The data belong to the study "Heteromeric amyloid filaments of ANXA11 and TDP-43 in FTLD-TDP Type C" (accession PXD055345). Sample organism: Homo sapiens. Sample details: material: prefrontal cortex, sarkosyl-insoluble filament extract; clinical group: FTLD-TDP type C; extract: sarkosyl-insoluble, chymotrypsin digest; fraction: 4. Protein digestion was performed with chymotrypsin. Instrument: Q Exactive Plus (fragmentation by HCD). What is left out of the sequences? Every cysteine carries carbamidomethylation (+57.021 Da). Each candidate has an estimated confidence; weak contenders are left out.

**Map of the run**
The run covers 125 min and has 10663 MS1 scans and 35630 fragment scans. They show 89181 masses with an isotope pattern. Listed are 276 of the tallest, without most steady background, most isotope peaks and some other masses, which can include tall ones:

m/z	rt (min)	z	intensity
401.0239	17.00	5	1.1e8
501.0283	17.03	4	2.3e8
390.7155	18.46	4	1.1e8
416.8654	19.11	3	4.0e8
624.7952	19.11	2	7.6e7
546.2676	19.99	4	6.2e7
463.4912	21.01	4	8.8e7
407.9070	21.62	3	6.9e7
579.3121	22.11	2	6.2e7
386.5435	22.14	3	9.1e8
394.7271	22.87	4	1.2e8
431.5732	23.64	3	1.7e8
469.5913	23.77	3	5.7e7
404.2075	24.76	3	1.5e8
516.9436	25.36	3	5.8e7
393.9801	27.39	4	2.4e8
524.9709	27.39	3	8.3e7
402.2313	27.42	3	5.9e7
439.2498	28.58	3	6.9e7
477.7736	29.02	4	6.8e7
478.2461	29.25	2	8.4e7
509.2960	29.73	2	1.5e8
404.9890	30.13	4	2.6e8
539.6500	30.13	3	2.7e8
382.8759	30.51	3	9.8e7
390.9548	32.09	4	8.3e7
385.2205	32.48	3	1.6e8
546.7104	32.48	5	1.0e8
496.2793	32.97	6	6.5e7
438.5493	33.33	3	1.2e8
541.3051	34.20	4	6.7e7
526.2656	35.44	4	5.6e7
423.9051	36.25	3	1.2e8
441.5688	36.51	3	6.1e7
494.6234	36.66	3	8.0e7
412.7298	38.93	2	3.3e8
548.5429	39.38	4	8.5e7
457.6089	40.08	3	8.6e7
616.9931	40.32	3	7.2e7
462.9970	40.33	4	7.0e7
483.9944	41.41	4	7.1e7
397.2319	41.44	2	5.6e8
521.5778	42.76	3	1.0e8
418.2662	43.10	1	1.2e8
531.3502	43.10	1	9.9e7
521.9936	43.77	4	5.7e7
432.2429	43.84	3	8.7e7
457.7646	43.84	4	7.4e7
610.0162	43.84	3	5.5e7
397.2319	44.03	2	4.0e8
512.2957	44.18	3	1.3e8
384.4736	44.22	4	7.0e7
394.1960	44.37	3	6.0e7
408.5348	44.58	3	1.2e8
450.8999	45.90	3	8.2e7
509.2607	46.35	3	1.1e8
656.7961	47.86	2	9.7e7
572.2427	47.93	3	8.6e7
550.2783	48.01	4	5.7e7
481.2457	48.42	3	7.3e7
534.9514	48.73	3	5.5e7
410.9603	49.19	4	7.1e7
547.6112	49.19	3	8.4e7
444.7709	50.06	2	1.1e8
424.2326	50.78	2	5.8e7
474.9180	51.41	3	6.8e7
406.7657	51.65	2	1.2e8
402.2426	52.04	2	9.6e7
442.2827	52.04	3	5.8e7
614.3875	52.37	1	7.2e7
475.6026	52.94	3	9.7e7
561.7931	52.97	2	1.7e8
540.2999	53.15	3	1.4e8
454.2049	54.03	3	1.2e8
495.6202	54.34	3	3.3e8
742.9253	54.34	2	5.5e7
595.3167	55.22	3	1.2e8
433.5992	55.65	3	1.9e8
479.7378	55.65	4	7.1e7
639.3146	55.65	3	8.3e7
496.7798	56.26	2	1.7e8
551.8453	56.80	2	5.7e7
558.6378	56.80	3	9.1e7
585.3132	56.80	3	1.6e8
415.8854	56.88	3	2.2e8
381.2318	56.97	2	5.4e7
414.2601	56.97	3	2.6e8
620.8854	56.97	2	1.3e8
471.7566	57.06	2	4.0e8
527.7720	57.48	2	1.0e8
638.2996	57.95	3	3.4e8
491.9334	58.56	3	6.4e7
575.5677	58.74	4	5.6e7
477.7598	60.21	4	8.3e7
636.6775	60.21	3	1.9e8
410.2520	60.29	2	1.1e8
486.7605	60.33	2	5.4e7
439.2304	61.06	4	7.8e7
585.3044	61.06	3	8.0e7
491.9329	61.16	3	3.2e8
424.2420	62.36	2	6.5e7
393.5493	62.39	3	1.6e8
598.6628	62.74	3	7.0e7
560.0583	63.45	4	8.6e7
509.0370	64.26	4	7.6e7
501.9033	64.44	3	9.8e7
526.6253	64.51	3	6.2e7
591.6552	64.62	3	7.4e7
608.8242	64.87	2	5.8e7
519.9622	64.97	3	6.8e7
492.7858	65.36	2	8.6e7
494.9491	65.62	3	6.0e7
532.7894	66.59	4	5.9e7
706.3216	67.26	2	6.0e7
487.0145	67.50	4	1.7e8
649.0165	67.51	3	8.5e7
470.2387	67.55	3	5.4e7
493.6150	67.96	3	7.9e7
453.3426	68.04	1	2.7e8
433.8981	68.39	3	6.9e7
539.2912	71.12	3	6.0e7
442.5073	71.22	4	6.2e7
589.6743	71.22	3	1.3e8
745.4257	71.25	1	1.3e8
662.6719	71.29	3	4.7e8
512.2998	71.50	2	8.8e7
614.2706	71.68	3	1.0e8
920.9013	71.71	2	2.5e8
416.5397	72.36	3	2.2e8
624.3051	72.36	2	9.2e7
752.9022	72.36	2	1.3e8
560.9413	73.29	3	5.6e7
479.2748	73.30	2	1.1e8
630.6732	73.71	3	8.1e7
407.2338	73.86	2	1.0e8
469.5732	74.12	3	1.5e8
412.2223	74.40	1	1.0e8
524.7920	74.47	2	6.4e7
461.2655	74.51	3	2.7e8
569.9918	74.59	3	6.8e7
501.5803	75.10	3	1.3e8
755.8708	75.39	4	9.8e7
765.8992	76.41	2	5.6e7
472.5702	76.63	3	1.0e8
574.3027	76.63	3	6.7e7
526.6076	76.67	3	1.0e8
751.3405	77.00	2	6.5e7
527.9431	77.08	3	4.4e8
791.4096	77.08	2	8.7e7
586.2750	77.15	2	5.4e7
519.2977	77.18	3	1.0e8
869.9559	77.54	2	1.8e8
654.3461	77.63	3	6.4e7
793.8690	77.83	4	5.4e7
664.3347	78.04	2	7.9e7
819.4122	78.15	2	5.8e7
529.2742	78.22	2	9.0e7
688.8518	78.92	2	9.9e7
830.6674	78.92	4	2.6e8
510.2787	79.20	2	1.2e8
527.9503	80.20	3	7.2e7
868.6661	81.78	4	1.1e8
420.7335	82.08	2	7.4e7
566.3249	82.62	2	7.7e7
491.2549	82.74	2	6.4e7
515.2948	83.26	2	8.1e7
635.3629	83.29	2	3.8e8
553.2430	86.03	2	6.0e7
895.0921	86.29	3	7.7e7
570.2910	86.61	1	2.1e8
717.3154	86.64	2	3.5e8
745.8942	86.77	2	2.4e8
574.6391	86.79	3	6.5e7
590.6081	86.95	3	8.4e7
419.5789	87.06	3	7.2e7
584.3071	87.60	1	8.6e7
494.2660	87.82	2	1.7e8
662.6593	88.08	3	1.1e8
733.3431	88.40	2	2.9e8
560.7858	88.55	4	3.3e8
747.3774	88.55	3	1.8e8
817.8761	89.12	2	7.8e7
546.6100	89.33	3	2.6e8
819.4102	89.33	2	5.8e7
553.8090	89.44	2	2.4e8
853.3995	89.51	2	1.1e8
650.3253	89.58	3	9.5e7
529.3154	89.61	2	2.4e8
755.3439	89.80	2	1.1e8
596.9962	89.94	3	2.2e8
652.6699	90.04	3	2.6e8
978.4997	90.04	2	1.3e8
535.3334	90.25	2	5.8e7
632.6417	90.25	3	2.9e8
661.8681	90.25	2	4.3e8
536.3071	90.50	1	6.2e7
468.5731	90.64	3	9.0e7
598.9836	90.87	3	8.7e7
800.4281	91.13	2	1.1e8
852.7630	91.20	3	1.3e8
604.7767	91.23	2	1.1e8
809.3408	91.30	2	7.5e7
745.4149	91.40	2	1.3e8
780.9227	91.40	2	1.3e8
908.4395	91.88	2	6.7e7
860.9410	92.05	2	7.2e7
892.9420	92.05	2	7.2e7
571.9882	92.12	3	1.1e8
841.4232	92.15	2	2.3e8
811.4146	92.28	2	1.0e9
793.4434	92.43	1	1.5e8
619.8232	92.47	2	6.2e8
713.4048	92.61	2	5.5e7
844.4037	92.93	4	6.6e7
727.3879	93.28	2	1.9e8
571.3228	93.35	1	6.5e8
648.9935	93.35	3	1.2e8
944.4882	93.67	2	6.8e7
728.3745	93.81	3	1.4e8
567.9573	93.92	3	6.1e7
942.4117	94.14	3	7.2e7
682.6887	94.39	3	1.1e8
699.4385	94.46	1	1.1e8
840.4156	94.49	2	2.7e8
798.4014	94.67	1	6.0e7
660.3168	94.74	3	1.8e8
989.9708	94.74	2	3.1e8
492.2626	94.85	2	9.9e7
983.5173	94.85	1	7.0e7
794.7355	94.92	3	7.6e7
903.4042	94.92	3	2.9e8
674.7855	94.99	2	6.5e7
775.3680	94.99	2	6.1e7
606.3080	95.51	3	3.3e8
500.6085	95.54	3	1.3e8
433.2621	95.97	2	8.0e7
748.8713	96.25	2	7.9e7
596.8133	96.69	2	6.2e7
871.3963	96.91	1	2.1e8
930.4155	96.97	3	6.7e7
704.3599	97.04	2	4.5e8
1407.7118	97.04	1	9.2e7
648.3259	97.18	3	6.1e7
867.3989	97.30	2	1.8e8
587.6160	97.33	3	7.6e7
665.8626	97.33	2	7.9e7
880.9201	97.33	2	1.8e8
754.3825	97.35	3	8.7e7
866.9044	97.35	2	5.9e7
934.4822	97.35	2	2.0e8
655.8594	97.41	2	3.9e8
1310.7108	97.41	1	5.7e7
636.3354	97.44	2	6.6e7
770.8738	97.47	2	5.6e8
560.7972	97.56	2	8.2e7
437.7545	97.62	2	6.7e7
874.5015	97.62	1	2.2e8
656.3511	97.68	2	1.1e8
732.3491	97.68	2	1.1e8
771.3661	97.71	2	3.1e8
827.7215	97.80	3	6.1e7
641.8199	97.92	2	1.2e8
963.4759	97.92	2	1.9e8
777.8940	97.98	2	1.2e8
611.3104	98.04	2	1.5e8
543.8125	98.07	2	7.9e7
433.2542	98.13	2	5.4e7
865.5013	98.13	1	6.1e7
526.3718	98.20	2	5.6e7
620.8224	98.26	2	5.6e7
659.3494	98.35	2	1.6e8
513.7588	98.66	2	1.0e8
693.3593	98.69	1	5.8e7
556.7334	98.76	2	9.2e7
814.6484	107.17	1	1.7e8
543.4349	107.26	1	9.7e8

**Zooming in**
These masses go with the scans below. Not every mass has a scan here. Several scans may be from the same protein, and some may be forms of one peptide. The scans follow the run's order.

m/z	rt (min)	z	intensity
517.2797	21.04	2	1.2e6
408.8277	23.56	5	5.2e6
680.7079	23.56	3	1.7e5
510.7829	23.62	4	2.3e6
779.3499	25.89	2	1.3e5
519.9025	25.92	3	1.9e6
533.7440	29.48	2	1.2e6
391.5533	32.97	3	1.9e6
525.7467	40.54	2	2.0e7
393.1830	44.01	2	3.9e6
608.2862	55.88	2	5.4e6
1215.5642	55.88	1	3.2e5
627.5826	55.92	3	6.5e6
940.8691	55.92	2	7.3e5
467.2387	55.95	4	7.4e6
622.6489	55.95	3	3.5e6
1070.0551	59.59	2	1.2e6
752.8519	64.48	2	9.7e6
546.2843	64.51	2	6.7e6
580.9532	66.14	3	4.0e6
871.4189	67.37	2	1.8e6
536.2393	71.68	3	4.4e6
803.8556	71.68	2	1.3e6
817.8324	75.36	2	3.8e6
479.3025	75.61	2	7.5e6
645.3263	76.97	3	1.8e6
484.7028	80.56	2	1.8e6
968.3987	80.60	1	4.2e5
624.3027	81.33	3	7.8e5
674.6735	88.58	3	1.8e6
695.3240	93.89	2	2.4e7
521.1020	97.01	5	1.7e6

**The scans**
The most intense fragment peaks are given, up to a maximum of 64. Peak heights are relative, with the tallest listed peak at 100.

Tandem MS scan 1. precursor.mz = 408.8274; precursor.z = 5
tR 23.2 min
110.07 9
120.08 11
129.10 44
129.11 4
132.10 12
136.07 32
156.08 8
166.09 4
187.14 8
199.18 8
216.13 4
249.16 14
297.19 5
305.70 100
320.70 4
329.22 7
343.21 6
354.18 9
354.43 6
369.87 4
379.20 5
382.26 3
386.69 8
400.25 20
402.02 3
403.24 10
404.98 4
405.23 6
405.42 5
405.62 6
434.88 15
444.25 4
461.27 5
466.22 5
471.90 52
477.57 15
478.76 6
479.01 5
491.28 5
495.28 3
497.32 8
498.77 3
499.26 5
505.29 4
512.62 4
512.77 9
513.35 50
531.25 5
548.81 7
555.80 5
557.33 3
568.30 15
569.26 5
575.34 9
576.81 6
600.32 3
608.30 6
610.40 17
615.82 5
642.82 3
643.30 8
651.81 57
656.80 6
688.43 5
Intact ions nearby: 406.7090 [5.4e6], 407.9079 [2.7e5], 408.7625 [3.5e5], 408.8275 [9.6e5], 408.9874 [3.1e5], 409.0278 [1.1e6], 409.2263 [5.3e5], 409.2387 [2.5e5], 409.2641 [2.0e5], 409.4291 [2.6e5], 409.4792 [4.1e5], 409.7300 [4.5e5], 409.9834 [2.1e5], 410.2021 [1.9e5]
Rank 1: KSSRAEVRTHYDPPRKL (0.90)
Protein: Heterogeneous nuclear ribonucleoprotein H (HNRNPH1, P31943) (or a close relative)
Annotated peaks: 110.07 immonium H; 132.10 y1; 136.07 immonium Y; 216.13 b2; 297.19 y5-NH3++; 305.70 y5++; 382.26 internal PRK; 405.23 prec-H2O^5; 405.42 prec-NH3^5; 477.57 b12+++; 513.35 y4; 568.30 b10-NH3++; 576.81 b10++; 610.40 y5

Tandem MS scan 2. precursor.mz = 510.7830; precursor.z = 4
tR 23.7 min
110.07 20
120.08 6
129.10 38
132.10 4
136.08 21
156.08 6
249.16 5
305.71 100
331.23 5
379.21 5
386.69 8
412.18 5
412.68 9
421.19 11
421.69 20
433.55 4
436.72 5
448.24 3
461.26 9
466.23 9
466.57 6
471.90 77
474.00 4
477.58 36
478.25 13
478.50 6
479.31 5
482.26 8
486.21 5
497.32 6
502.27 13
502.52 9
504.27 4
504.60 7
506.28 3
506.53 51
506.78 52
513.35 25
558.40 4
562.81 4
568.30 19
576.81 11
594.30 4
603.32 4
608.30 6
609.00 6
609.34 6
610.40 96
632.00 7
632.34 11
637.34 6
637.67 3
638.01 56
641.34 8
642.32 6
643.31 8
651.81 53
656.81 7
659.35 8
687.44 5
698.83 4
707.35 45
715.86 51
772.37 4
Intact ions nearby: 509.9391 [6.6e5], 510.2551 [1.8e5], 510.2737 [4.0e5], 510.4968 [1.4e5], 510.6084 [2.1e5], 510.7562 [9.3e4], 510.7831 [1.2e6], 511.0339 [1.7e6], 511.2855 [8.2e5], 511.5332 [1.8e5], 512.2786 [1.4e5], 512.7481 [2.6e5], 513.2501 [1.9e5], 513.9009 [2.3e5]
Same neutral mass as scan 1, at another charge and at about the same time. Recurring here: scan 1's b10++, b12+++, y1, y4, y5 and y5++.
Rank 1: KSSRAEVRTHYDPPRKL (0.99)
Protein: Heterogeneous nuclear ribonucleoprotein H (HNRNPH1, P31943) (or a close relative)
Annotated peaks: 110.07 immonium H; 132.10 y1; 136.08 immonium Y; 305.71 y5++; 461.26 y11+++; 477.58 b12+++; 479.31 internal PPRK; 506.28 prec-H2O++++; 506.53 prec-NH3++++; 506.78 prec-NH3++++ 13C; 513.35 y4; 568.30 b10-NH3++; 576.81 b10++; 609.00 y15+++; 610.40 y5; 638.01 y16+++; 641.34 b6-H2O; 642.32 b6-NH3; 659.35 b6; 707.35 b12-NH3++; 715.86 b12++

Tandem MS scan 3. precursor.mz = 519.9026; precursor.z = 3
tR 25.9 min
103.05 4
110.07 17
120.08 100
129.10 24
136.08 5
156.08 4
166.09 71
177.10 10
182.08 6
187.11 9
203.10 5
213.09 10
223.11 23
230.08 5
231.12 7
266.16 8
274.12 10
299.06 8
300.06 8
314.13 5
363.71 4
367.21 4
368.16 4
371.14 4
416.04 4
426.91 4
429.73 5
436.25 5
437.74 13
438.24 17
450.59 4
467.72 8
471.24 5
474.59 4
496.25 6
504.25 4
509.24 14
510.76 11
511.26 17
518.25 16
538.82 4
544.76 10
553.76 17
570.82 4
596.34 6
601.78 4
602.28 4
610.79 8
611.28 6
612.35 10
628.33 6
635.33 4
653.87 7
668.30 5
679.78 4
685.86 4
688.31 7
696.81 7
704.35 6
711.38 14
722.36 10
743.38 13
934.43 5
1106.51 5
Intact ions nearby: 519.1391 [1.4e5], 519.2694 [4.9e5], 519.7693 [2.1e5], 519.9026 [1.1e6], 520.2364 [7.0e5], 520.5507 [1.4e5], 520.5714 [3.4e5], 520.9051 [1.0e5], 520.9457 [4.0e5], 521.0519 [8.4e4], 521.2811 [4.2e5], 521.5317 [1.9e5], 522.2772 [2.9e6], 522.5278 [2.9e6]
Rank 1: KHTGPNSPDTANDGF (0.99)
Protein: Heterogeneous nuclear ribonucleoprotein H (HNRNPH1, P31943) (or a close relative)
Annotated peaks: 110.07 immonium H; 120.08 immonium F; 166.09 y1; 213.09 internal PD; 223.11 y2; 230.08 internal ND; 266.16 b2; 314.13 internal PDT; 367.21 b3; 467.72 b9++; 504.25 b5-NH3; 509.24 b10-H2O++; 518.25 b10++; 544.76 b11-H2O++; 553.76 b11++; 601.78 b12-H2O++; 602.28 b12-NH3++; 610.79 b12++; 635.33 b6; 668.30 b13++; 688.31 b14-NH3++; 696.81 b14++; 704.35 b7-H2O; 722.36 b7; 934.43 b9; 1106.51 b11

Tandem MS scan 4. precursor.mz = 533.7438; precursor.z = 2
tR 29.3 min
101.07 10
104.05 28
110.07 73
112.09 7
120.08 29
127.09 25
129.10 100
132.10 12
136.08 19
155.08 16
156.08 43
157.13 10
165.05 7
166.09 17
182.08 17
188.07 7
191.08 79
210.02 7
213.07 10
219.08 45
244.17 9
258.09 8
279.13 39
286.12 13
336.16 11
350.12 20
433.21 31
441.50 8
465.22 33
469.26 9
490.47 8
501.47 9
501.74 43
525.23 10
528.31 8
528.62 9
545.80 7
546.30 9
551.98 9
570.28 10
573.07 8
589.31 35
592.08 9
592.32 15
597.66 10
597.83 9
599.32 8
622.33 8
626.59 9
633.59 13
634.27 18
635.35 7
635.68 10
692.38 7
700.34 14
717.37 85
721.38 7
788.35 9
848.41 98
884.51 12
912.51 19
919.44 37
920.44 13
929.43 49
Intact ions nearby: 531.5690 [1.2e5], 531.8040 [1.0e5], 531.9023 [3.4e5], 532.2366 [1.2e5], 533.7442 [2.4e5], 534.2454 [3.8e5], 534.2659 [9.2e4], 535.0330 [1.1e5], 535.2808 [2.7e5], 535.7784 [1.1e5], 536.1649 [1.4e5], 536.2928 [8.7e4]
Rank 1: M[+15.9949]AMQRPGPY (0.99)
Protein: Heterogeneous nuclear ribonucleoprotein H (HNRNPH1, P31943) (or a close relative)
Annotated peaks: 101.07 immonium Q; 104.05 immonium M; 112.09 immonium R-NH3; 136.08 immonium Y; 155.08 b2-CH4SO; 182.08 y1; 191.08 a2; 219.08 b2; 279.13 y2; 286.12 b3-CH4SO; 336.16 y3; 350.12 b3; 433.21 y4; 501.74 prec-CH4SO++; 525.23 prec-NH3++; 570.28 b5-CH4SO; 589.31 y5; 634.27 b5; 700.34 y6-NH3; 717.37 y6; 788.35 b7; 848.41 y7; 919.44 y8

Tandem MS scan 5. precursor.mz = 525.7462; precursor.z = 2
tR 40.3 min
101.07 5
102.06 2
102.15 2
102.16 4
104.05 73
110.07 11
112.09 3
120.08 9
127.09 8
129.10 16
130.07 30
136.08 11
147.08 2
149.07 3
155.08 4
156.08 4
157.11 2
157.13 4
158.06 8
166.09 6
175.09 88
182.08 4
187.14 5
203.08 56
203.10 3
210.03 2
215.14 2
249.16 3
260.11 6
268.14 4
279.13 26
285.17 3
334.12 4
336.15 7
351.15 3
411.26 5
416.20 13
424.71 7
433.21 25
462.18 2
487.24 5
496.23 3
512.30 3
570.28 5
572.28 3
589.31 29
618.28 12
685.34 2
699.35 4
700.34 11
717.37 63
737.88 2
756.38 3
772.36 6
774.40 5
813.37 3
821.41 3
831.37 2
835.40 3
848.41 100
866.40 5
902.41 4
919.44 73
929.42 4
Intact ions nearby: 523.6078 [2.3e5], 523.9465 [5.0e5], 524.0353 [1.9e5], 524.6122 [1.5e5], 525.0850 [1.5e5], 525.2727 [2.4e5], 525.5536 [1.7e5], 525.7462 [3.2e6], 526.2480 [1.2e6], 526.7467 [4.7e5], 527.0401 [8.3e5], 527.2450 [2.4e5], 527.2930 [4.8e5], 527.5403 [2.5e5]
Relative to scan 4, the neutral mass is about 16.00 Da lighter. Recurring here: scan 4's y1, y2, y3, y4, y5, y6, y7 and y8. Moved by the same mass: scan 4's b2 to 203.08, b3 to 334.12, b5 to 618.28, b7 to 772.36.
Rank 1: MAMQRPGPY (0.99)
Protein: Heterogeneous nuclear ribonucleoprotein H (HNRNPH1, P31943) (or a close relative)
Annotated peaks: 101.07 immonium Q; 104.05 immonium M; 112.09 immonium R-NH3; 127.09 internal PG-CO; 136.08 immonium Y; 155.08 internal PG; 175.09 a2; 182.08 y1; 203.08 b2; 260.11 internal MQ; 279.13 y2; 285.17 internal QR; 334.12 b3; 336.15 y3; 416.20 internal MQR; 424.71 y7++; 433.21 y4; 462.18 b4; 487.24 internal AMQR; 572.28 y5-NH3; 589.31 y5; 618.28 b5; 700.34 y6-NH3; 717.37 y6; 772.36 b7; 848.41 y7; 902.41 y8-NH3; 919.44 y8

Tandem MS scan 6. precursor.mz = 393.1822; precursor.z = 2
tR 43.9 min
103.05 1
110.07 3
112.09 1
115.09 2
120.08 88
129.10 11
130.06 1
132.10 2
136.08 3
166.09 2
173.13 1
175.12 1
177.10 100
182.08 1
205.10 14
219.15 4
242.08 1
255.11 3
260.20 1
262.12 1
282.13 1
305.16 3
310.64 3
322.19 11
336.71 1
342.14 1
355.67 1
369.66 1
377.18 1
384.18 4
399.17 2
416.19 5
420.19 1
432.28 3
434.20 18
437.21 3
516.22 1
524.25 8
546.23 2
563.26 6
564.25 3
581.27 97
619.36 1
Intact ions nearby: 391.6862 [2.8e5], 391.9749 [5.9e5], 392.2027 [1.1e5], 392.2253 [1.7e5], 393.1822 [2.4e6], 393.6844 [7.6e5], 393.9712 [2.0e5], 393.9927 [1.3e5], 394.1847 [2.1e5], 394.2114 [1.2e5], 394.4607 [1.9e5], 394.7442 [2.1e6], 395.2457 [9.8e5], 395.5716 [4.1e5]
Rank 1: GFGSDRF (0.85)
Protein: Heterogeneous nuclear ribonucleoprotein H (HNRNPH1, P31943) (or a close relative)
Annotated peaks: 112.09 immonium R-NH3; 120.08 immonium F; 166.09 y1; 177.10 a2; 205.10 b2; 262.12 b3; 282.13 y5-H2O++; 305.16 y2-NH3; 310.64 b6++; 322.19 y2; 355.67 y6-H2O++; 384.18 prec-H2O++; 416.19 internal GSDR; 420.19 y3-NH3; 437.21 y3; 524.25 y4; 563.26 y5-H2O; 564.25 y5-NH3; 581.27 y5

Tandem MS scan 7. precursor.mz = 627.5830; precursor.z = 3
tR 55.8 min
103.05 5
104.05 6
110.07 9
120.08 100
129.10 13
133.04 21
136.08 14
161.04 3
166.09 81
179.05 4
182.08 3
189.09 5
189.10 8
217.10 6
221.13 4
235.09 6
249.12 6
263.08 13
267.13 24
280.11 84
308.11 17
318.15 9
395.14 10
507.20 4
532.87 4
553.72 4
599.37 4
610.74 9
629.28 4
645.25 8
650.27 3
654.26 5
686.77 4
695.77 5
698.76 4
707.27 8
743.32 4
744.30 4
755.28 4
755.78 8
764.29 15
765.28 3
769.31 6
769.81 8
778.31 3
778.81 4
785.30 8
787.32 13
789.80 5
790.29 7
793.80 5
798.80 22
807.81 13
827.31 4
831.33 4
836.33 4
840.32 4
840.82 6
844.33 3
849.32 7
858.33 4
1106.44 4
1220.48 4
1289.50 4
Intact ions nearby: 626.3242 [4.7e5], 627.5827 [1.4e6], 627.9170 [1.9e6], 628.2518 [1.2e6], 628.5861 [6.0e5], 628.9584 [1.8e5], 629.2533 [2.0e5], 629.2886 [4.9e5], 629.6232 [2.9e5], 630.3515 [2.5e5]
Rank 1: CFSGMSDHRYGDGGSTF (0.90)
Protein: Heterogeneous nuclear ribonucleoprotein H (HNRNPH1, P31943)
Annotated peaks: 104.05 immonium M; 110.07 immonium H; 120.08 immonium F; 133.04 a1; 136.08 immonium Y; 166.09 y1; 189.09 internal ST; 249.12 y2-H2O; 267.13 y2; 280.11 a2; 308.11 b2; 395.14 b3; 698.76 b12-NH3++; 707.27 b12++; 755.28 b14-H2O++; 755.78 b14-NH3++; 764.29 b14++; 778.31 y15-H2O++; 778.81 y15-NH3++; 787.32 y15++; 798.80 b15-H2O++; 807.81 b15++; 849.32 b16-H2O++; 858.33 b16++

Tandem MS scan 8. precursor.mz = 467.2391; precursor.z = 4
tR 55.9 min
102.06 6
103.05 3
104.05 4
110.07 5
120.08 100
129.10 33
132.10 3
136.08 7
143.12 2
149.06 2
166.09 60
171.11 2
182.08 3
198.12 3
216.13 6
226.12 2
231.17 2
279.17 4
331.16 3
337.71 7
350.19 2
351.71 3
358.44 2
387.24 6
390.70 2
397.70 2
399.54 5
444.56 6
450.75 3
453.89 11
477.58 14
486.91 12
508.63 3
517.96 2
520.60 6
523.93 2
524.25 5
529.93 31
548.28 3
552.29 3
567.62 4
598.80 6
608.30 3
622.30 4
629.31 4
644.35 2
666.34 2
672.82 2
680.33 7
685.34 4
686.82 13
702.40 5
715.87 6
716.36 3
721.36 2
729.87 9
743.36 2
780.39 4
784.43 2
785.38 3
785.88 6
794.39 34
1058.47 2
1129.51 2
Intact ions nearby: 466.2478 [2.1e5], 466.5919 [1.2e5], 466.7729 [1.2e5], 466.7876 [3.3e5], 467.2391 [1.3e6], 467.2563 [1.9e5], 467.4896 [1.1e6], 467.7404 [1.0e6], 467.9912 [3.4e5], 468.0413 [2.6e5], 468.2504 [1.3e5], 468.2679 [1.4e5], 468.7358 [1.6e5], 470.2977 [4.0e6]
Rank 1: SKDKANMQHRYVELF (0.99)
Protein: Heterogeneous nuclear ribonucleoprotein H (HNRNPH1, P31943)
Annotated peaks: 102.06 immonium E; 104.05 immonium M; 110.07 immonium H; 120.08 immonium F; 136.08 immonium Y; 166.09 y1; 198.12 b2-H2O; 216.13 b2; 279.17 y2; 331.16 b3; 399.54 b10+++; 453.89 b11+++; 486.91 b12+++; 529.93 b13+++; 548.28 internal RYVE; 567.62 b14+++; 598.80 b10++; 680.33 b11++; 721.36 b12-NH3++; 729.87 b12++; 785.38 b13-H2O++; 785.88 b13-NH3++; 794.39 b13++

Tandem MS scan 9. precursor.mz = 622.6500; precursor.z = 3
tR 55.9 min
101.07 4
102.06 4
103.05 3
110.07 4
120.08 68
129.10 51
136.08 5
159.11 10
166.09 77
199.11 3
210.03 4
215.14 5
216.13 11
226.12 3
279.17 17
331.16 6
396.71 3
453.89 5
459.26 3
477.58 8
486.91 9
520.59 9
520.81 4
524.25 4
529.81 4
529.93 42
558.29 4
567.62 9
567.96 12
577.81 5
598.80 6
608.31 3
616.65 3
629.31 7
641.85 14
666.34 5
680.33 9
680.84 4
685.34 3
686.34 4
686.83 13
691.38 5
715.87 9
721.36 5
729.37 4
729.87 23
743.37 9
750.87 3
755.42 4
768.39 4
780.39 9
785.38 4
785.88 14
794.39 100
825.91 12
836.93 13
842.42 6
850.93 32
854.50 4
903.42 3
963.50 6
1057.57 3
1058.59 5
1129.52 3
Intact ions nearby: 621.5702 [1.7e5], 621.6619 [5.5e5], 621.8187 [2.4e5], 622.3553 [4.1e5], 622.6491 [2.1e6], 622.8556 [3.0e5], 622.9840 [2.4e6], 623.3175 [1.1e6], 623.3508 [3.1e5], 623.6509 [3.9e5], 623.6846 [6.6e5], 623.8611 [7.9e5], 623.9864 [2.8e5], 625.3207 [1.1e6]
Same neutral mass as scan 8, in a different charge state and at about the same time. The peaks in common include scan 8's b2, b3, b10++, b11++, b12++, b13++, y1 and y2.
Rank 1: SKDKANMQHRYVELF (0.99)
Protein: Heterogeneous nuclear ribonucleoprotein H (HNRNPH1, P31943)
Annotated peaks: 101.07 immonium Q; 102.06 immonium E; 110.07 immonium H; 120.08 immonium F; 136.08 immonium Y; 166.09 y1; 199.11 b2-NH3; 216.13 b2; 279.17 y2; 331.16 b3; 459.26 b4; 598.80 b10++; 616.65 prec-H2O+++; 680.33 b11++; 721.36 b12-NH3++; 729.87 b12++; 768.39 y12++; 785.38 b13-H2O++; 785.88 b13-NH3++; 794.39 b13++; 825.91 y13++; 842.42 b14-NH3++; 850.93 b14++; 963.50 y7

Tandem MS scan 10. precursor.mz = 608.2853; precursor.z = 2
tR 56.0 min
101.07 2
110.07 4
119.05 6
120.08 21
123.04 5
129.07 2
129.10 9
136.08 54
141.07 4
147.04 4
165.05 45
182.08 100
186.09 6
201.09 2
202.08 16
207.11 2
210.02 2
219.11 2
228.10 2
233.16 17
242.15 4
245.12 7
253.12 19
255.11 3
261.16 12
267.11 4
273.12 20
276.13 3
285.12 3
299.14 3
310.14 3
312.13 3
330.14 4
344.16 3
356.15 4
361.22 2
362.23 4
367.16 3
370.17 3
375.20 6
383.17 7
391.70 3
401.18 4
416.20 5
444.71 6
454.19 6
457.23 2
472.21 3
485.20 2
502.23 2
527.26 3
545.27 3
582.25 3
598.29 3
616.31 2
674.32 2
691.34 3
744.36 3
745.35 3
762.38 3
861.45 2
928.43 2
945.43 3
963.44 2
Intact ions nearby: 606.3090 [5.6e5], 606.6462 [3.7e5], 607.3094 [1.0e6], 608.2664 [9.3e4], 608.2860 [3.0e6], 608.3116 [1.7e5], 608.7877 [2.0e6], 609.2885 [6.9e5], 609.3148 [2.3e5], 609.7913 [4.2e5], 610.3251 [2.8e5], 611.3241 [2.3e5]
Rank 1: FLNSTAGASGGAY (0.99)
Protein: Heterogeneous nuclear ribonucleoprotein H (HNRNPH1, P31943) (or a close relative)
Annotated peaks: 101.07 internal AG-CO; 120.08 immonium F; 129.07 internal AG; 136.08 immonium Y; 182.08 y1; 186.09 internal GGA; 202.08 internal NS; 233.16 a2; 253.12 y2; 261.16 b2; 273.12 internal GASG; 310.14 y3; 367.16 y4; 375.20 b3; 454.19 y5; 545.27 b5-H2O; 582.25 y7; 616.31 b6-H2O; 674.32 b7-NH3; 691.34 b7; 744.36 b8-H2O; 745.35 b8-NH3; 762.38 b8; 945.43 b11-H2O

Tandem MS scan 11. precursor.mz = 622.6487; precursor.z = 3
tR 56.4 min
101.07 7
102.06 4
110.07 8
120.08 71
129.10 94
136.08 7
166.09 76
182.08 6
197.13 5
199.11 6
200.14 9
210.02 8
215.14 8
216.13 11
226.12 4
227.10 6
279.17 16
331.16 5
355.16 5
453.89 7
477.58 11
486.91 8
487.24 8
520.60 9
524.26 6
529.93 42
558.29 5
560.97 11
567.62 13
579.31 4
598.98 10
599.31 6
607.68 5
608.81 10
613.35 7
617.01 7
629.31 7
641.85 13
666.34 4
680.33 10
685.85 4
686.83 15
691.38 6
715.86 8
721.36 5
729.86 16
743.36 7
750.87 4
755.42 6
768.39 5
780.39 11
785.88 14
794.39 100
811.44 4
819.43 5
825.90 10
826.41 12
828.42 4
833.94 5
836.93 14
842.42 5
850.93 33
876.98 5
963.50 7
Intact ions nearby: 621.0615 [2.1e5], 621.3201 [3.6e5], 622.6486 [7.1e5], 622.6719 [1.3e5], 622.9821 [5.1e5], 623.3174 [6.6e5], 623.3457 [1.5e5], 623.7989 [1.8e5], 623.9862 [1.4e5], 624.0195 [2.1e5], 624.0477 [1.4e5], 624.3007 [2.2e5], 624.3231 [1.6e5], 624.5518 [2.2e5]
The same neutral mass as scan 8, at another charge. Recurring here: that scan's b2, b3, b11++, b12++, b13++, y1 and y2.
Rank 1: SKDKANMQHRYVELF (0.98)
Protein: Heterogeneous nuclear ribonucleoprotein H (HNRNPH1, P31943)
Annotated peaks: 101.07 immonium Q; 102.06 immonium E; 110.07 immonium H; 120.08 immonium F; 136.08 immonium Y; 166.09 y1; 199.11 b2-NH3; 200.14 internal KA; 216.13 b2; 279.17 y2; 331.16 b3; 680.33 b11++; 721.36 b12-NH3++; 729.86 b12++; 768.39 y12++; 785.88 b13-NH3++; 794.39 b13++; 825.90 y13++; 842.42 b14-NH3++; 850.93 b14++; 963.50 y7

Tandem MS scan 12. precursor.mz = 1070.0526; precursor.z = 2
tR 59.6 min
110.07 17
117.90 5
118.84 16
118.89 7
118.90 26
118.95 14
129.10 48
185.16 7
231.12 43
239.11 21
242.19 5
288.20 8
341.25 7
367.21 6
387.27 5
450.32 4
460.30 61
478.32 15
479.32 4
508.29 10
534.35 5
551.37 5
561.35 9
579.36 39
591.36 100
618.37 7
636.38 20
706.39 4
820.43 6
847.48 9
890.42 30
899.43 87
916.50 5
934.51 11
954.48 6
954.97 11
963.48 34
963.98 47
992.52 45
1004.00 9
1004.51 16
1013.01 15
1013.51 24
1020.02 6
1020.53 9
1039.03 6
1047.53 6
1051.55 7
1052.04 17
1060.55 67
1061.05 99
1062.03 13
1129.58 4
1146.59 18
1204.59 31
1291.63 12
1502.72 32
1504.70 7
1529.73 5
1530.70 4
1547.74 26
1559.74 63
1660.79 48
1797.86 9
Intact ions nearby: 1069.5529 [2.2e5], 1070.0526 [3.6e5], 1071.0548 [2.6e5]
Rank 1: VLKHTGPNSPDTANDGFVRL isolated at M+1 (0.99)
Protein: Heterogeneous nuclear ribonucleoprotein H (HNRNPH1, P31943) (or a close relative)
Annotated peaks: 110.07 immonium H; 185.16 a2; 239.11 internal HT; 242.19 internal LK; 288.20 y2; 341.25 b3; 367.21 internal KHT; 387.27 y3; 460.30 b4-H2O; 561.35 b5-H2O; 579.36 b5; 591.36 y5; 618.37 b6-H2O; 636.38 b6; 706.39 y6; 820.43 y7; 847.48 b8; 890.42 y17-H2O++; 899.43 y17++; 916.50 b9-H2O; 934.51 b9; 954.48 y18-H2O++; 954.97 y18-NH3++; 963.48 y18++; 963.98 y18++ 13C; 992.52 y9; 1004.00 b19++; 1004.51 b19++ 13C; 1020.02 y19++; 1060.55 prec-H2O++; 1061.05 prec-NH3++; 1146.59 b11; 1204.59 y11; 1291.63 y12; 1502.72 y14; 1529.73 b15-H2O; 1547.74 b15; 1559.74 y15; 1660.79 y16; 1797.86 y17

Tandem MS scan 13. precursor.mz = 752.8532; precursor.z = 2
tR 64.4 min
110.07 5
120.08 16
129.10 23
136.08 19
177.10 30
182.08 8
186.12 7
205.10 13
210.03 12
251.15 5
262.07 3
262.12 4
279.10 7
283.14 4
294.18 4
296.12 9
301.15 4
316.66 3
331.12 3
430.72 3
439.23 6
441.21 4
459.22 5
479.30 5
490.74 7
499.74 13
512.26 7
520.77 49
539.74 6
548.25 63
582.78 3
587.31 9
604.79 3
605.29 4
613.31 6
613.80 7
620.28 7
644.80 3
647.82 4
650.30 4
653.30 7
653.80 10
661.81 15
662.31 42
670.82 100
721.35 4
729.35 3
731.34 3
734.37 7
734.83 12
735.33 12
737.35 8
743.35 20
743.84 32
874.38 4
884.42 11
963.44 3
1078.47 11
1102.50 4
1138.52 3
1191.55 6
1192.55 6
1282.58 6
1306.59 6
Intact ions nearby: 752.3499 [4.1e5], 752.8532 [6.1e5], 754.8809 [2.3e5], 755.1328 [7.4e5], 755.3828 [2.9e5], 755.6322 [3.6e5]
Rank 1: GFGSDRFGRDLNY isolated at M+1 (0.99)
Protein: Heterogeneous nuclear ribonucleoprotein H (HNRNPH1, P31943) (or a close relative)
Annotated peaks: 120.08 immonium F; 136.08 immonium Y; 177.10 a2; 182.08 y1; 205.10 b2; 262.12 b3; 279.10 y2-NH3; 296.12 y2; 490.74 b9++; 512.26 y8-NH3++; 520.77 y8++; 539.74 b10-NH3++; 548.25 b10++; 604.79 b11++; 605.29 b11++ 13C; 620.28 b6; 650.30 y11++; 653.30 b12-NH3++; 653.80 b12-NH3++ 13C; 661.81 b12++; 662.31 b12++ 13C; 737.35 y6; 743.35 prec-H2O++; 743.84 prec-NH3++; 884.42 y7; 963.44 b9-NH3; 1078.47 b10-NH3; 1138.52 y9-NH3; 1191.55 b11-NH3; 1282.58 y11-NH3

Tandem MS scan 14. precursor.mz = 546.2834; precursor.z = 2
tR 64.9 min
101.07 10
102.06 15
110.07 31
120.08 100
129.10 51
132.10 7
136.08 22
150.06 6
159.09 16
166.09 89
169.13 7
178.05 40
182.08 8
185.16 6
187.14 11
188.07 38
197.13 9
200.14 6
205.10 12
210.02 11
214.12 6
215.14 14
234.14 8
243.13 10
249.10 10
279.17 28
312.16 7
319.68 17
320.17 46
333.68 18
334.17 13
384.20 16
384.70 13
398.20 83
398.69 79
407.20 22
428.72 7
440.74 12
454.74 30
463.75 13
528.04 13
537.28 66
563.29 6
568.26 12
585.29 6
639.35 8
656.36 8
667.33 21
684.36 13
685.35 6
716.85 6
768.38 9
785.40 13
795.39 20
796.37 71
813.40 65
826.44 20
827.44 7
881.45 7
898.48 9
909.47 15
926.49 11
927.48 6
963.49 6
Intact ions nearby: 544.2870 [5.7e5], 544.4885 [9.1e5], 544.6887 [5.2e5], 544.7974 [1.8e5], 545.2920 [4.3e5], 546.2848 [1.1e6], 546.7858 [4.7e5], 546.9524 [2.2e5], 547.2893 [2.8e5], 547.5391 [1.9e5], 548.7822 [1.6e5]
Relative to scan 11, the neutral mass is about 774.37 Da lighter. The peaks in common include that scan's y1, y2 and y7. Shifted by that mass, divided by the ion's charge: that scan's b13++ to 407.20 (b6++ here), b14++ to 463.75 (b7++ here).
Rank 1: QHRYVELF (0.99)
Protein: Heterogeneous nuclear ribonucleoprotein H (HNRNPH1, P31943) (or a close relative)
Annotated peaks: 101.07 a1; 102.06 immonium E; 110.07 immonium H; 120.08 immonium F; 136.08 immonium Y; 166.09 y1; 215.14 internal EL-CO; 243.13 internal EL; 249.10 b2-NH3; 279.17 y2; 320.17 internal RY; 333.68 b5-H2O++; 334.17 b5-NH3++; 398.20 b6-H2O++; 398.69 b6-NH3++; 407.20 b6++; 454.74 b7-H2O++; 463.75 b7++; 537.28 prec-H2O++; 568.26 b4-NH3; 585.29 b4; 656.36 a5; 667.33 b5-NH3; 684.36 b5; 785.40 a6; 795.39 b6-H2O; 796.37 b6-NH3; 813.40 b6; 826.44 y6; 909.47 b7-NH3; 926.49 b7; 963.49 y7

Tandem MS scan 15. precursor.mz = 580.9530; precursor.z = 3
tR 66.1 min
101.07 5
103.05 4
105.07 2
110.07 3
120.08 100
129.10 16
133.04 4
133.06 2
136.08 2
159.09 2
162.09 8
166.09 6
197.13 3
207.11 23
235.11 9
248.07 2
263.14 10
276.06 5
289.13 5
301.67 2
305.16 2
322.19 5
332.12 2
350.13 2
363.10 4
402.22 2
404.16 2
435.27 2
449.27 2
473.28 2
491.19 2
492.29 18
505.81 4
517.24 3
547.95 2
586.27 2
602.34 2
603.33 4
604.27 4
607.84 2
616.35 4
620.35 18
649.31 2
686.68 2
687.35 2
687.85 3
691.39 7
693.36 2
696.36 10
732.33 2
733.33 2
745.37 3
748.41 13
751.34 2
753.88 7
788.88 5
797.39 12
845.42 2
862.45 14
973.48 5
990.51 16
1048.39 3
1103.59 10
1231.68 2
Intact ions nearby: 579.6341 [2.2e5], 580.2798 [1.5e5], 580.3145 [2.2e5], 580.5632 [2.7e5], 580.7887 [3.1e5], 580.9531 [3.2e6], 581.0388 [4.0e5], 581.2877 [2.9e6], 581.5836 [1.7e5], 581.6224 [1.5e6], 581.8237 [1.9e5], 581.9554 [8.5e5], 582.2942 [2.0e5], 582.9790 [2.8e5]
Rank 1: FSDCKIQNGAQGIRF (0.99)
Protein: Heterogeneous nuclear ribonucleoprotein H (HNRNPH1, P31943)
Annotated peaks: 101.07 immonium Q; 120.08 immonium F; 133.04 immonium C(cam); 166.09 y1; 207.11 a2; 235.11 b2; 248.07 internal DC-CO; 276.06 internal DC; 289.13 internal CK; 305.16 y2-NH3; 322.19 y2; 332.12 b3-H2O; 350.13 b3; 363.10 internal SDC; 402.22 internal CKI; 404.16 internal DCK; 435.27 y3; 491.19 internal SDCK; 492.29 y4; 603.33 y5-NH3; 607.84 y11-NH3++; 616.35 y11++; 620.35 y5; 687.85 y12-NH3++; 691.39 y6; 696.36 y12++; 733.33 b6-H2O; 745.37 y13-NH3++; 748.41 y7; 751.34 b6; 753.88 y13++; 788.88 y14-NH3++; 797.39 y14++; 845.42 y8-NH3; 862.45 y8; 973.48 y9-NH3; 990.51 y9; 1103.59 y10

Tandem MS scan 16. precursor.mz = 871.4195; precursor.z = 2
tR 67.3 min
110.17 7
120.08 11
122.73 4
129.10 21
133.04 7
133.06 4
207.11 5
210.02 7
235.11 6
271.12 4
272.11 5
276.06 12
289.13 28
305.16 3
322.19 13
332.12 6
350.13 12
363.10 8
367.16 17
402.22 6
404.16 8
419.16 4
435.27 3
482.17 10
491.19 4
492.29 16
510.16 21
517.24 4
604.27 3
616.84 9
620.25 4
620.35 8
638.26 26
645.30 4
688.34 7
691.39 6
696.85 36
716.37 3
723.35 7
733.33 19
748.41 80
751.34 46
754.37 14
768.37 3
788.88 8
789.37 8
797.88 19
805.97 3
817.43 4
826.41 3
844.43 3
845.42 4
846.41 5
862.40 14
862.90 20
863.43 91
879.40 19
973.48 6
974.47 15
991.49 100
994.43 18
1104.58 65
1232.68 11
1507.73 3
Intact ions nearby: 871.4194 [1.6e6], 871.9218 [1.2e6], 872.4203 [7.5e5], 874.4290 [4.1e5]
Against scan 15, the neutral mass is about 0.99 Da heavier. The peaks in common include that scan's b3, b6, y2, y3, y4, y5, y6 and y7. Shifted by that mass, divided by the ion's charge: scan 15's y8 to 863.43, y9 to 991.49, y10 to 1104.58, y11++ to 616.84, y12++ to 696.85.
Rank 1: FSDCKIQN[+0.9840]GAQGIRF (0.99)
Protein: Heterogeneous nuclear ribonucleoprotein H (HNRNPH1, P31943)
Annotated peaks: 120.08 immonium F; 133.04 immonium C(cam); 207.11 a2; 235.11 b2; 276.06 internal DC; 289.13 internal CK; 305.16 y2-NH3; 322.19 y2; 332.12 b3-H2O; 350.13 b3; 363.10 internal SDC; 402.22 internal CKI; 404.16 internal DCK; 435.27 y3; 482.17 a4; 491.19 internal SDCK; 492.29 y4; 510.16 b4; 517.24 internal DCKI; 616.84 y11++; 620.25 b5-H2O; 620.35 y5; 638.26 b5; 688.34 y12-NH3++; 691.39 y6; 696.85 y12++; 723.35 a6; 733.33 b6-H2O; 748.41 y7; 751.34 b6; 754.37 y13++; 788.88 b14++; 789.37 y14-NH3++; 797.88 y14++; 846.41 y8-NH3; 862.90 prec-NH3++; 863.43 y8; 879.40 b7; 974.47 y9-NH3; 991.49 y9; 994.43 b8; 1104.58 y10; 1232.68 y11; 1507.73 y13

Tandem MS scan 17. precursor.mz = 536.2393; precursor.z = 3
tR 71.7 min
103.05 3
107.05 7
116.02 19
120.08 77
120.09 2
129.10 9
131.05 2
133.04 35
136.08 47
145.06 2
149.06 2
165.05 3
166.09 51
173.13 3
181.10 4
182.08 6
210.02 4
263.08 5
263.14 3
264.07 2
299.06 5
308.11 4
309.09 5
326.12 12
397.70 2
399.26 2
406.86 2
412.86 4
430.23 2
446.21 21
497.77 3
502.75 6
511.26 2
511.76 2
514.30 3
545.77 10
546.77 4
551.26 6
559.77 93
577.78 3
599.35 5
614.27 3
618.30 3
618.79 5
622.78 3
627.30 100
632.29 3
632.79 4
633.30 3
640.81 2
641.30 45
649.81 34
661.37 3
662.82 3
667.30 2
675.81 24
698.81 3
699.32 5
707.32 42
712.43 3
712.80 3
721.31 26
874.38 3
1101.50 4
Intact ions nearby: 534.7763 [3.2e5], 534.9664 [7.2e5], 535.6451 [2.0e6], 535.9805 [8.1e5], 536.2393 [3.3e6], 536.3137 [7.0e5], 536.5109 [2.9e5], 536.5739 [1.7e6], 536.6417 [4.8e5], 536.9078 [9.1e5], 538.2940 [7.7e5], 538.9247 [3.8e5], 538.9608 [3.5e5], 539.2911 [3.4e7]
Rank 1: GSDRFGRDLNYCF (0.99)
Protein: Heterogeneous nuclear ribonucleoprotein H (HNRNPH1, P31943) (or a close relative)
Annotated peaks: 120.08 immonium F; 133.04 immonium C(cam); 136.08 immonium Y; 145.06 b2; 166.09 y1; 308.11 y2-H2O; 326.12 y2; 446.21 b8++; 502.75 b9++; 551.26 b10-NH3++; 559.77 b10++; 632.29 b11-H2O++; 632.79 b11-NH3++; 641.30 b11++; 712.80 b12-NH3++; 721.31 b12++; 874.38 b8-NH3; 1101.50 b10-NH3

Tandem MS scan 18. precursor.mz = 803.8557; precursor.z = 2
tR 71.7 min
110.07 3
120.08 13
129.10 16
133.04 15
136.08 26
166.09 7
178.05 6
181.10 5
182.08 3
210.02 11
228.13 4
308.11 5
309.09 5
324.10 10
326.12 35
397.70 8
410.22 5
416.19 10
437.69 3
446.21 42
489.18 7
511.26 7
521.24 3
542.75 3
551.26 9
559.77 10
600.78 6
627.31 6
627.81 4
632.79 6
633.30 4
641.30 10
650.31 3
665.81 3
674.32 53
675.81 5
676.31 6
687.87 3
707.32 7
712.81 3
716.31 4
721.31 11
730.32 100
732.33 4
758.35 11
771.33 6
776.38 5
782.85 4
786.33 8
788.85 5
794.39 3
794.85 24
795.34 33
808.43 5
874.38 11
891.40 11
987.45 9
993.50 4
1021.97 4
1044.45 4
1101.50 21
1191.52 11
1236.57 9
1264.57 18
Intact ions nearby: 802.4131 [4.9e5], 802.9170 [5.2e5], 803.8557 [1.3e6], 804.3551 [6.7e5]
The same neutral mass as scan 17, at another charge and at about the same time. Shared peaks include that scan's b8++, b10++, b11++, b12++, y1 and y2.
Rank 1: GSDRFGRDLNYCF (0.99)
Protein: Heterogeneous nuclear ribonucleoprotein H (HNRNPH1, P31943) (or a close relative)
Annotated peaks: 120.08 immonium F; 133.04 immonium C(cam); 136.08 immonium Y; 166.09 y1; 228.13 internal LN; 308.11 y2-H2O; 324.10 internal YC; 326.12 y2; 416.19 b4; 437.69 b8-NH3++; 446.21 b8++; 489.18 y3; 551.26 b10-NH3++; 559.77 b10++; 632.79 b11-NH3++; 641.30 b11++; 665.81 y10-NH3++; 674.32 y10++; 712.81 b12-NH3++; 716.31 y5; 721.31 b12++; 776.38 b7; 794.85 prec-H2O++; 795.34 prec-NH3++; 874.38 b8-NH3; 891.40 b8; 1044.45 y8; 1101.50 b10-NH3; 1191.52 y9; 1264.57 b11-NH3

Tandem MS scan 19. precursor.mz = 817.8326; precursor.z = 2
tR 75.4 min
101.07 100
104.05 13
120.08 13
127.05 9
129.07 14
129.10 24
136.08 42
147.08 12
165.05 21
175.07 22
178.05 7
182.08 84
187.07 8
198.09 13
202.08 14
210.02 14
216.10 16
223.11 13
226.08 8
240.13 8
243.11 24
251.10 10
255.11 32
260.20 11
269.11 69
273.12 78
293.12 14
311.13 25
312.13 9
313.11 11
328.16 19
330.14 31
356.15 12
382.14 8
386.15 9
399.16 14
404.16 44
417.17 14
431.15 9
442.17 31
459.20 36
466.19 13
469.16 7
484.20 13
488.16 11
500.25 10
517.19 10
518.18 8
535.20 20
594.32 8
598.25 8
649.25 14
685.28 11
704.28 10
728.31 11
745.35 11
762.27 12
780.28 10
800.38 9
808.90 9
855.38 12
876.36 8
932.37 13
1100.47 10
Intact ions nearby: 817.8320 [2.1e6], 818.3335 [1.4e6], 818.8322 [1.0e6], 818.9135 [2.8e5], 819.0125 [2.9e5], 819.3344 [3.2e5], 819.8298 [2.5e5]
Rank 1: GSQMMGGMGLSNQSSY (0.99)
Protein: Heterogeneous nuclear ribonucleoprotein H (HNRNPH1, P31943) (or a close relative)
Annotated peaks: 101.07 immonium Q; 104.05 immonium M; 127.05 b2-H2O; 136.08 immonium Y; 147.08 internal SS-CO; 175.07 internal SS; 182.08 y1; 198.09 internal SQ-H2O; 202.08 internal SN; 216.10 internal SQ; 243.11 internal NQ; 251.10 y2-H2O; 255.11 b3-H2O; 269.11 y2; 273.12 b3; 312.13 internal SNQ-H2O; 330.14 internal SNQ; 356.15 y3; 386.15 b4-H2O; 404.16 b4; 417.17 internal SNQS; 466.19 y4-H2O; 484.20 y4; 517.19 b5-H2O; 535.20 b5; 598.25 y5; 649.25 b7; 685.28 y6; 762.27 b8-H2O; 780.28 b8; 855.38 y8; 932.37 b10-H2O; 1100.47 y11

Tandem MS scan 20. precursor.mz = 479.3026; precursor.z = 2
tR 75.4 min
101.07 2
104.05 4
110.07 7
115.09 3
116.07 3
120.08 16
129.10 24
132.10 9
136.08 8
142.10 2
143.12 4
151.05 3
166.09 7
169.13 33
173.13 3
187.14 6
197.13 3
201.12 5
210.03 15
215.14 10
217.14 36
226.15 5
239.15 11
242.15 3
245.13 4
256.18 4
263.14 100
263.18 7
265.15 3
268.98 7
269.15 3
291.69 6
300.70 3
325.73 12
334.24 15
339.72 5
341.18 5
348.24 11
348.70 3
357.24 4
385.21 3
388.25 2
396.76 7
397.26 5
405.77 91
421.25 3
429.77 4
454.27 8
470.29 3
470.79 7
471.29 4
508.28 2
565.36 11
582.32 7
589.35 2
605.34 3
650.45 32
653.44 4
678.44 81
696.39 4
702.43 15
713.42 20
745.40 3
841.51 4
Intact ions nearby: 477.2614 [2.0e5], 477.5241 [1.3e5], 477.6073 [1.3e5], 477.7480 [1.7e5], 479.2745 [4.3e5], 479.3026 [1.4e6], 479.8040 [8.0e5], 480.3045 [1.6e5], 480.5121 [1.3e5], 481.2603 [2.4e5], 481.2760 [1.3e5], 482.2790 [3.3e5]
Rank 1: VRLRGLPF (0.98)
Protein: Heterogeneous nuclear ribonucleoprotein H (HNRNPH1, P31943) (or a close relative)
Annotated peaks: 120.08 immonium F; 166.09 y1; 239.15 b2-NH3; 256.18 b2; 263.14 y2; 263.18 b4++; 291.69 b5++; 339.72 b6-NH3++; 348.24 b6++; 388.25 b7-NH3++; 396.76 b7++; 421.25 y7-NH3++; 429.77 y7++; 470.29 prec-H2O++; 470.79 prec-NH3++; 565.36 b5-NH3; 589.35 y5; 678.44 b6-NH3; 702.43 y6; 841.51 y7-NH3

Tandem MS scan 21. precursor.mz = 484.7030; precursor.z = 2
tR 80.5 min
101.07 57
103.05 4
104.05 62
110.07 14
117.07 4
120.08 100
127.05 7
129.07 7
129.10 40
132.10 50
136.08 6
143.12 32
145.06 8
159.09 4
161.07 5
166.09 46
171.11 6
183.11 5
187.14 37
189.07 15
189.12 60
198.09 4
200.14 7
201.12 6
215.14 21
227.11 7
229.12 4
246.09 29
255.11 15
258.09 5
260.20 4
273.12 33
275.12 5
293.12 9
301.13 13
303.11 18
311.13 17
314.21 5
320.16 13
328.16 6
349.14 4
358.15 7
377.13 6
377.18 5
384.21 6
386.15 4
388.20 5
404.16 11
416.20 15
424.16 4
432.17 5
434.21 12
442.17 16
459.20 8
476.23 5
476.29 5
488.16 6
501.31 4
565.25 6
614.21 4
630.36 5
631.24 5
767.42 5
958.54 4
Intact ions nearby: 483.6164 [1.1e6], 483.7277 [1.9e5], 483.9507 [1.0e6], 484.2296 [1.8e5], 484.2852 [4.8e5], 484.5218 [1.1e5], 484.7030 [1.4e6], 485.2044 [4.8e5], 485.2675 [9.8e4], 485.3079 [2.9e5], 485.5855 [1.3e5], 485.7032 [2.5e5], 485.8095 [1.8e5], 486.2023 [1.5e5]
Relative to scan 19, this peptide measures about 666.26 Da lighter. Shared peaks include scan 19's b3 and b4. Shifted by that mass: scan 19's y8 to 189.12 (y2 here), y11 to 434.21 (y5 here).
Rank 1: GSQMMGGMGL (0.99)
Protein: Heterogeneous nuclear ribonucleoprotein H (HNRNPH1, P31943) (or a close relative)
Annotated peaks: 101.07 immonium Q; 104.05 immonium M; 117.07 a2; 127.05 b2-H2O; 132.10 y1; 145.06 b2; 171.11 y2-H2O; 189.12 y2; 246.09 internal MGG; 255.11 b3-H2O; 273.12 b3; 303.11 internal GGMG; 320.16 y3; 377.18 y4; 386.15 b4-H2O; 404.16 b4; 434.21 y5; 565.25 y6; 631.24 b7-H2O

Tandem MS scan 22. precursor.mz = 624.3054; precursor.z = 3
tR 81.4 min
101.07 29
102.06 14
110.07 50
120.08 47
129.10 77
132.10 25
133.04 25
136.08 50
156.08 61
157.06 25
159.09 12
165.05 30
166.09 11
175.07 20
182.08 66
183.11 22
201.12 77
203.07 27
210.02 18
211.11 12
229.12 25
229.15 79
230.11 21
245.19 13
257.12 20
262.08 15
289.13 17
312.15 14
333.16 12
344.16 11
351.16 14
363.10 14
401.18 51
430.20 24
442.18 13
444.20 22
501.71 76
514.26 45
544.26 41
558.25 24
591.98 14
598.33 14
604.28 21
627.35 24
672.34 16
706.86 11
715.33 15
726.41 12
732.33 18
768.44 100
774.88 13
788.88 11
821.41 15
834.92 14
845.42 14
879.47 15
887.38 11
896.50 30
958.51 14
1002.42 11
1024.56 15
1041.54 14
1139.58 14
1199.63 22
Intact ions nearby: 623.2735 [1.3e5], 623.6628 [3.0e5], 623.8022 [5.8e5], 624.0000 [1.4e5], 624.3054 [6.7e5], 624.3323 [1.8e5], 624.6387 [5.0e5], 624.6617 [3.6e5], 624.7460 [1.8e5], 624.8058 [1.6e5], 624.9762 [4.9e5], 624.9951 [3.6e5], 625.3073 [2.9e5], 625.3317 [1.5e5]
Rank 1: SDCKIQN[+0.9840]GAQGIRFIY (0.99)
Protein: Heterogeneous nuclear ribonucleoprotein H (HNRNPH1, P31943)
Annotated peaks: 101.07 immonium Q; 120.08 immonium F; 133.04 immonium C(cam); 136.08 immonium Y; 175.07 a2; 182.08 y1; 203.07 b2; 257.12 internal GAQ; 363.10 b3; 598.33 y4; 604.28 b5; 732.33 b6; 768.44 y6; 788.88 b14++; 834.92 y14++; 845.42 b15++; 879.47 y7-NH3; 896.50 y7; 1024.56 y9; 1139.58 y10

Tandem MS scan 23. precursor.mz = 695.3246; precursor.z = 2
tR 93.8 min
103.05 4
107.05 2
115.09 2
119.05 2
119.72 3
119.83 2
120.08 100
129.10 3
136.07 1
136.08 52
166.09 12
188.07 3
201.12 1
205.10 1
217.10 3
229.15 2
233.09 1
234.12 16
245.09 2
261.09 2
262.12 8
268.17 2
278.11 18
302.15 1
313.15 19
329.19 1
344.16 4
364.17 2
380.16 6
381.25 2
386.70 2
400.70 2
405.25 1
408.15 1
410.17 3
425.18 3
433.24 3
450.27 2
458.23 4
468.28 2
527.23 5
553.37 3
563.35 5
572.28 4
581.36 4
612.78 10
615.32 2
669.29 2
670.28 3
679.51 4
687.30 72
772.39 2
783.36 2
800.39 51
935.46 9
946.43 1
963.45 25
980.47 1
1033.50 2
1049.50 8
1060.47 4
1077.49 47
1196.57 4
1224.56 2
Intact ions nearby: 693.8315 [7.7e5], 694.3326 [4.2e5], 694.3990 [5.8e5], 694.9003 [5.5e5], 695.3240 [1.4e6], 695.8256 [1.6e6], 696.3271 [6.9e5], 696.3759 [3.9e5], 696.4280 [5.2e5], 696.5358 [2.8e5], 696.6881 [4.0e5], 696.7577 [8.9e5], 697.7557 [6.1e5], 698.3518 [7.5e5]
Rank 1: RATENDIYNFF (0.99)
Protein: Heterogeneous nuclear ribonucleoprotein H (HNRNPH1, P31943) (or a close relative)
Annotated peaks: 120.08 immonium F; 136.08 immonium Y; 166.09 y1; 234.12 internal NF-CO; 262.12 internal NF; 278.11 internal YN; 313.15 y2; 329.19 b3; 344.16 b6++; 400.70 b7++; 410.17 y3-NH3; 425.18 internal YNF; 458.23 b4; 572.28 b5; 612.78 b10++; 669.29 b6-H2O; 670.28 b6-NH3; 687.30 b6; 772.39 a7; 783.36 b7-NH3; 800.39 b7; 935.46 a8; 946.43 b8-NH3; 963.45 b8; 1049.50 a9; 1060.47 b9-NH3; 1077.49 b9; 1196.57 a10; 1224.56 b10

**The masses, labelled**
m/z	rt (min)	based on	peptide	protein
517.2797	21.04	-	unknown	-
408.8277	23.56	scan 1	KSSRAEVRTHYDPPRKL	HNRNPH1 (or a close relative)
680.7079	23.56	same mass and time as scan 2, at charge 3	KSSRAEVRTHYDPPRKL	HNRNPH1 (or a close relative)
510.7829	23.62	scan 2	KSSRAEVRTHYDPPRKL	HNRNPH1 (or a close relative)
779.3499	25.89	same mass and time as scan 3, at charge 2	KHTGPNSPDTANDGF	HNRNPH1 (or a close relative)
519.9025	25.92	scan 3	KHTGPNSPDTANDGF	HNRNPH1 (or a close relative)
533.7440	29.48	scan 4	M[+15.9949]AMQRPGPY	HNRNPH1 (or a close relative)
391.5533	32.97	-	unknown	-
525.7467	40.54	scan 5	MAMQRPGPY	HNRNPH1 (or a close relative)
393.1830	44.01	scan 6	GFGSDRF	HNRNPH1 (or a close relative)
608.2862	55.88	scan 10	FLNSTAGASGGAY	HNRNPH1 (or a close relative)
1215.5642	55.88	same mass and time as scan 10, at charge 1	FLNSTAGASGGAY	HNRNPH1 (or a close relative)
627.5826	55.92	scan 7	CFSGMSDHRYGDGGSTF	HNRNPH1
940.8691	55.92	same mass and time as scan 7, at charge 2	CFSGMSDHRYGDGGSTF	HNRNPH1
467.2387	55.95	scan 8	SKDKANMQHRYVELF	HNRNPH1
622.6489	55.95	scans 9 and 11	SKDKANMQHRYVELF	HNRNPH1
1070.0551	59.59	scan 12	VLKHTGPNSPDTANDGFVRL isolated at M+1	HNRNPH1 (or a close relative)
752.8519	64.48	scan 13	GFGSDRFGRDLNY isolated at M+1	HNRNPH1 (or a close relative)
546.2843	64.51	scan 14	QHRYVELF	HNRNPH1 (or a close relative)
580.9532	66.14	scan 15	FSDCKIQNGAQGIRF	HNRNPH1
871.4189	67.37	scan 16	FSDCKIQN[+0.9840]GAQGIRF	HNRNPH1
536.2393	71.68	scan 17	GSDRFGRDLNYCF	HNRNPH1 (or a close relative)
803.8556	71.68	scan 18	GSDRFGRDLNYCF	HNRNPH1 (or a close relative)
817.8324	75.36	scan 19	GSQMMGGMGLSNQSSY	HNRNPH1 (or a close relative)
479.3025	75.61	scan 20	VRLRGLPF	HNRNPH1 (or a close relative)
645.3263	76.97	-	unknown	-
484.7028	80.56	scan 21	GSQMMGGMGL	HNRNPH1 (or a close relative)
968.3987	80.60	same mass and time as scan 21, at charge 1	GSQMMGGMGL	HNRNPH1 (or a close relative)
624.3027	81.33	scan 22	SDCKIQN[+0.9840]GAQGIRFIY	HNRNPH1
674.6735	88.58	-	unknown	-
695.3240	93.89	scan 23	RATENDIYNFF	HNRNPH1 (or a close relative)
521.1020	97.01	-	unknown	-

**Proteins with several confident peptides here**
- Scans 1, 2, 3, 4, 5, 6, 7, 8, 9, 10, 11, 12, 13, 14, 15, 16, 17, 18, 19, 20, 21, 22 and 23: 17 peptides of Heterogeneous nuclear ribonucleoprotein H (HNRNPH1, P31943). These scans cover residues 31-47, 96-120, 185-210, 254-283, 299-309, 346-372 and 393-408 of its 449 residues. 13 of the peptides could also come from a close relative.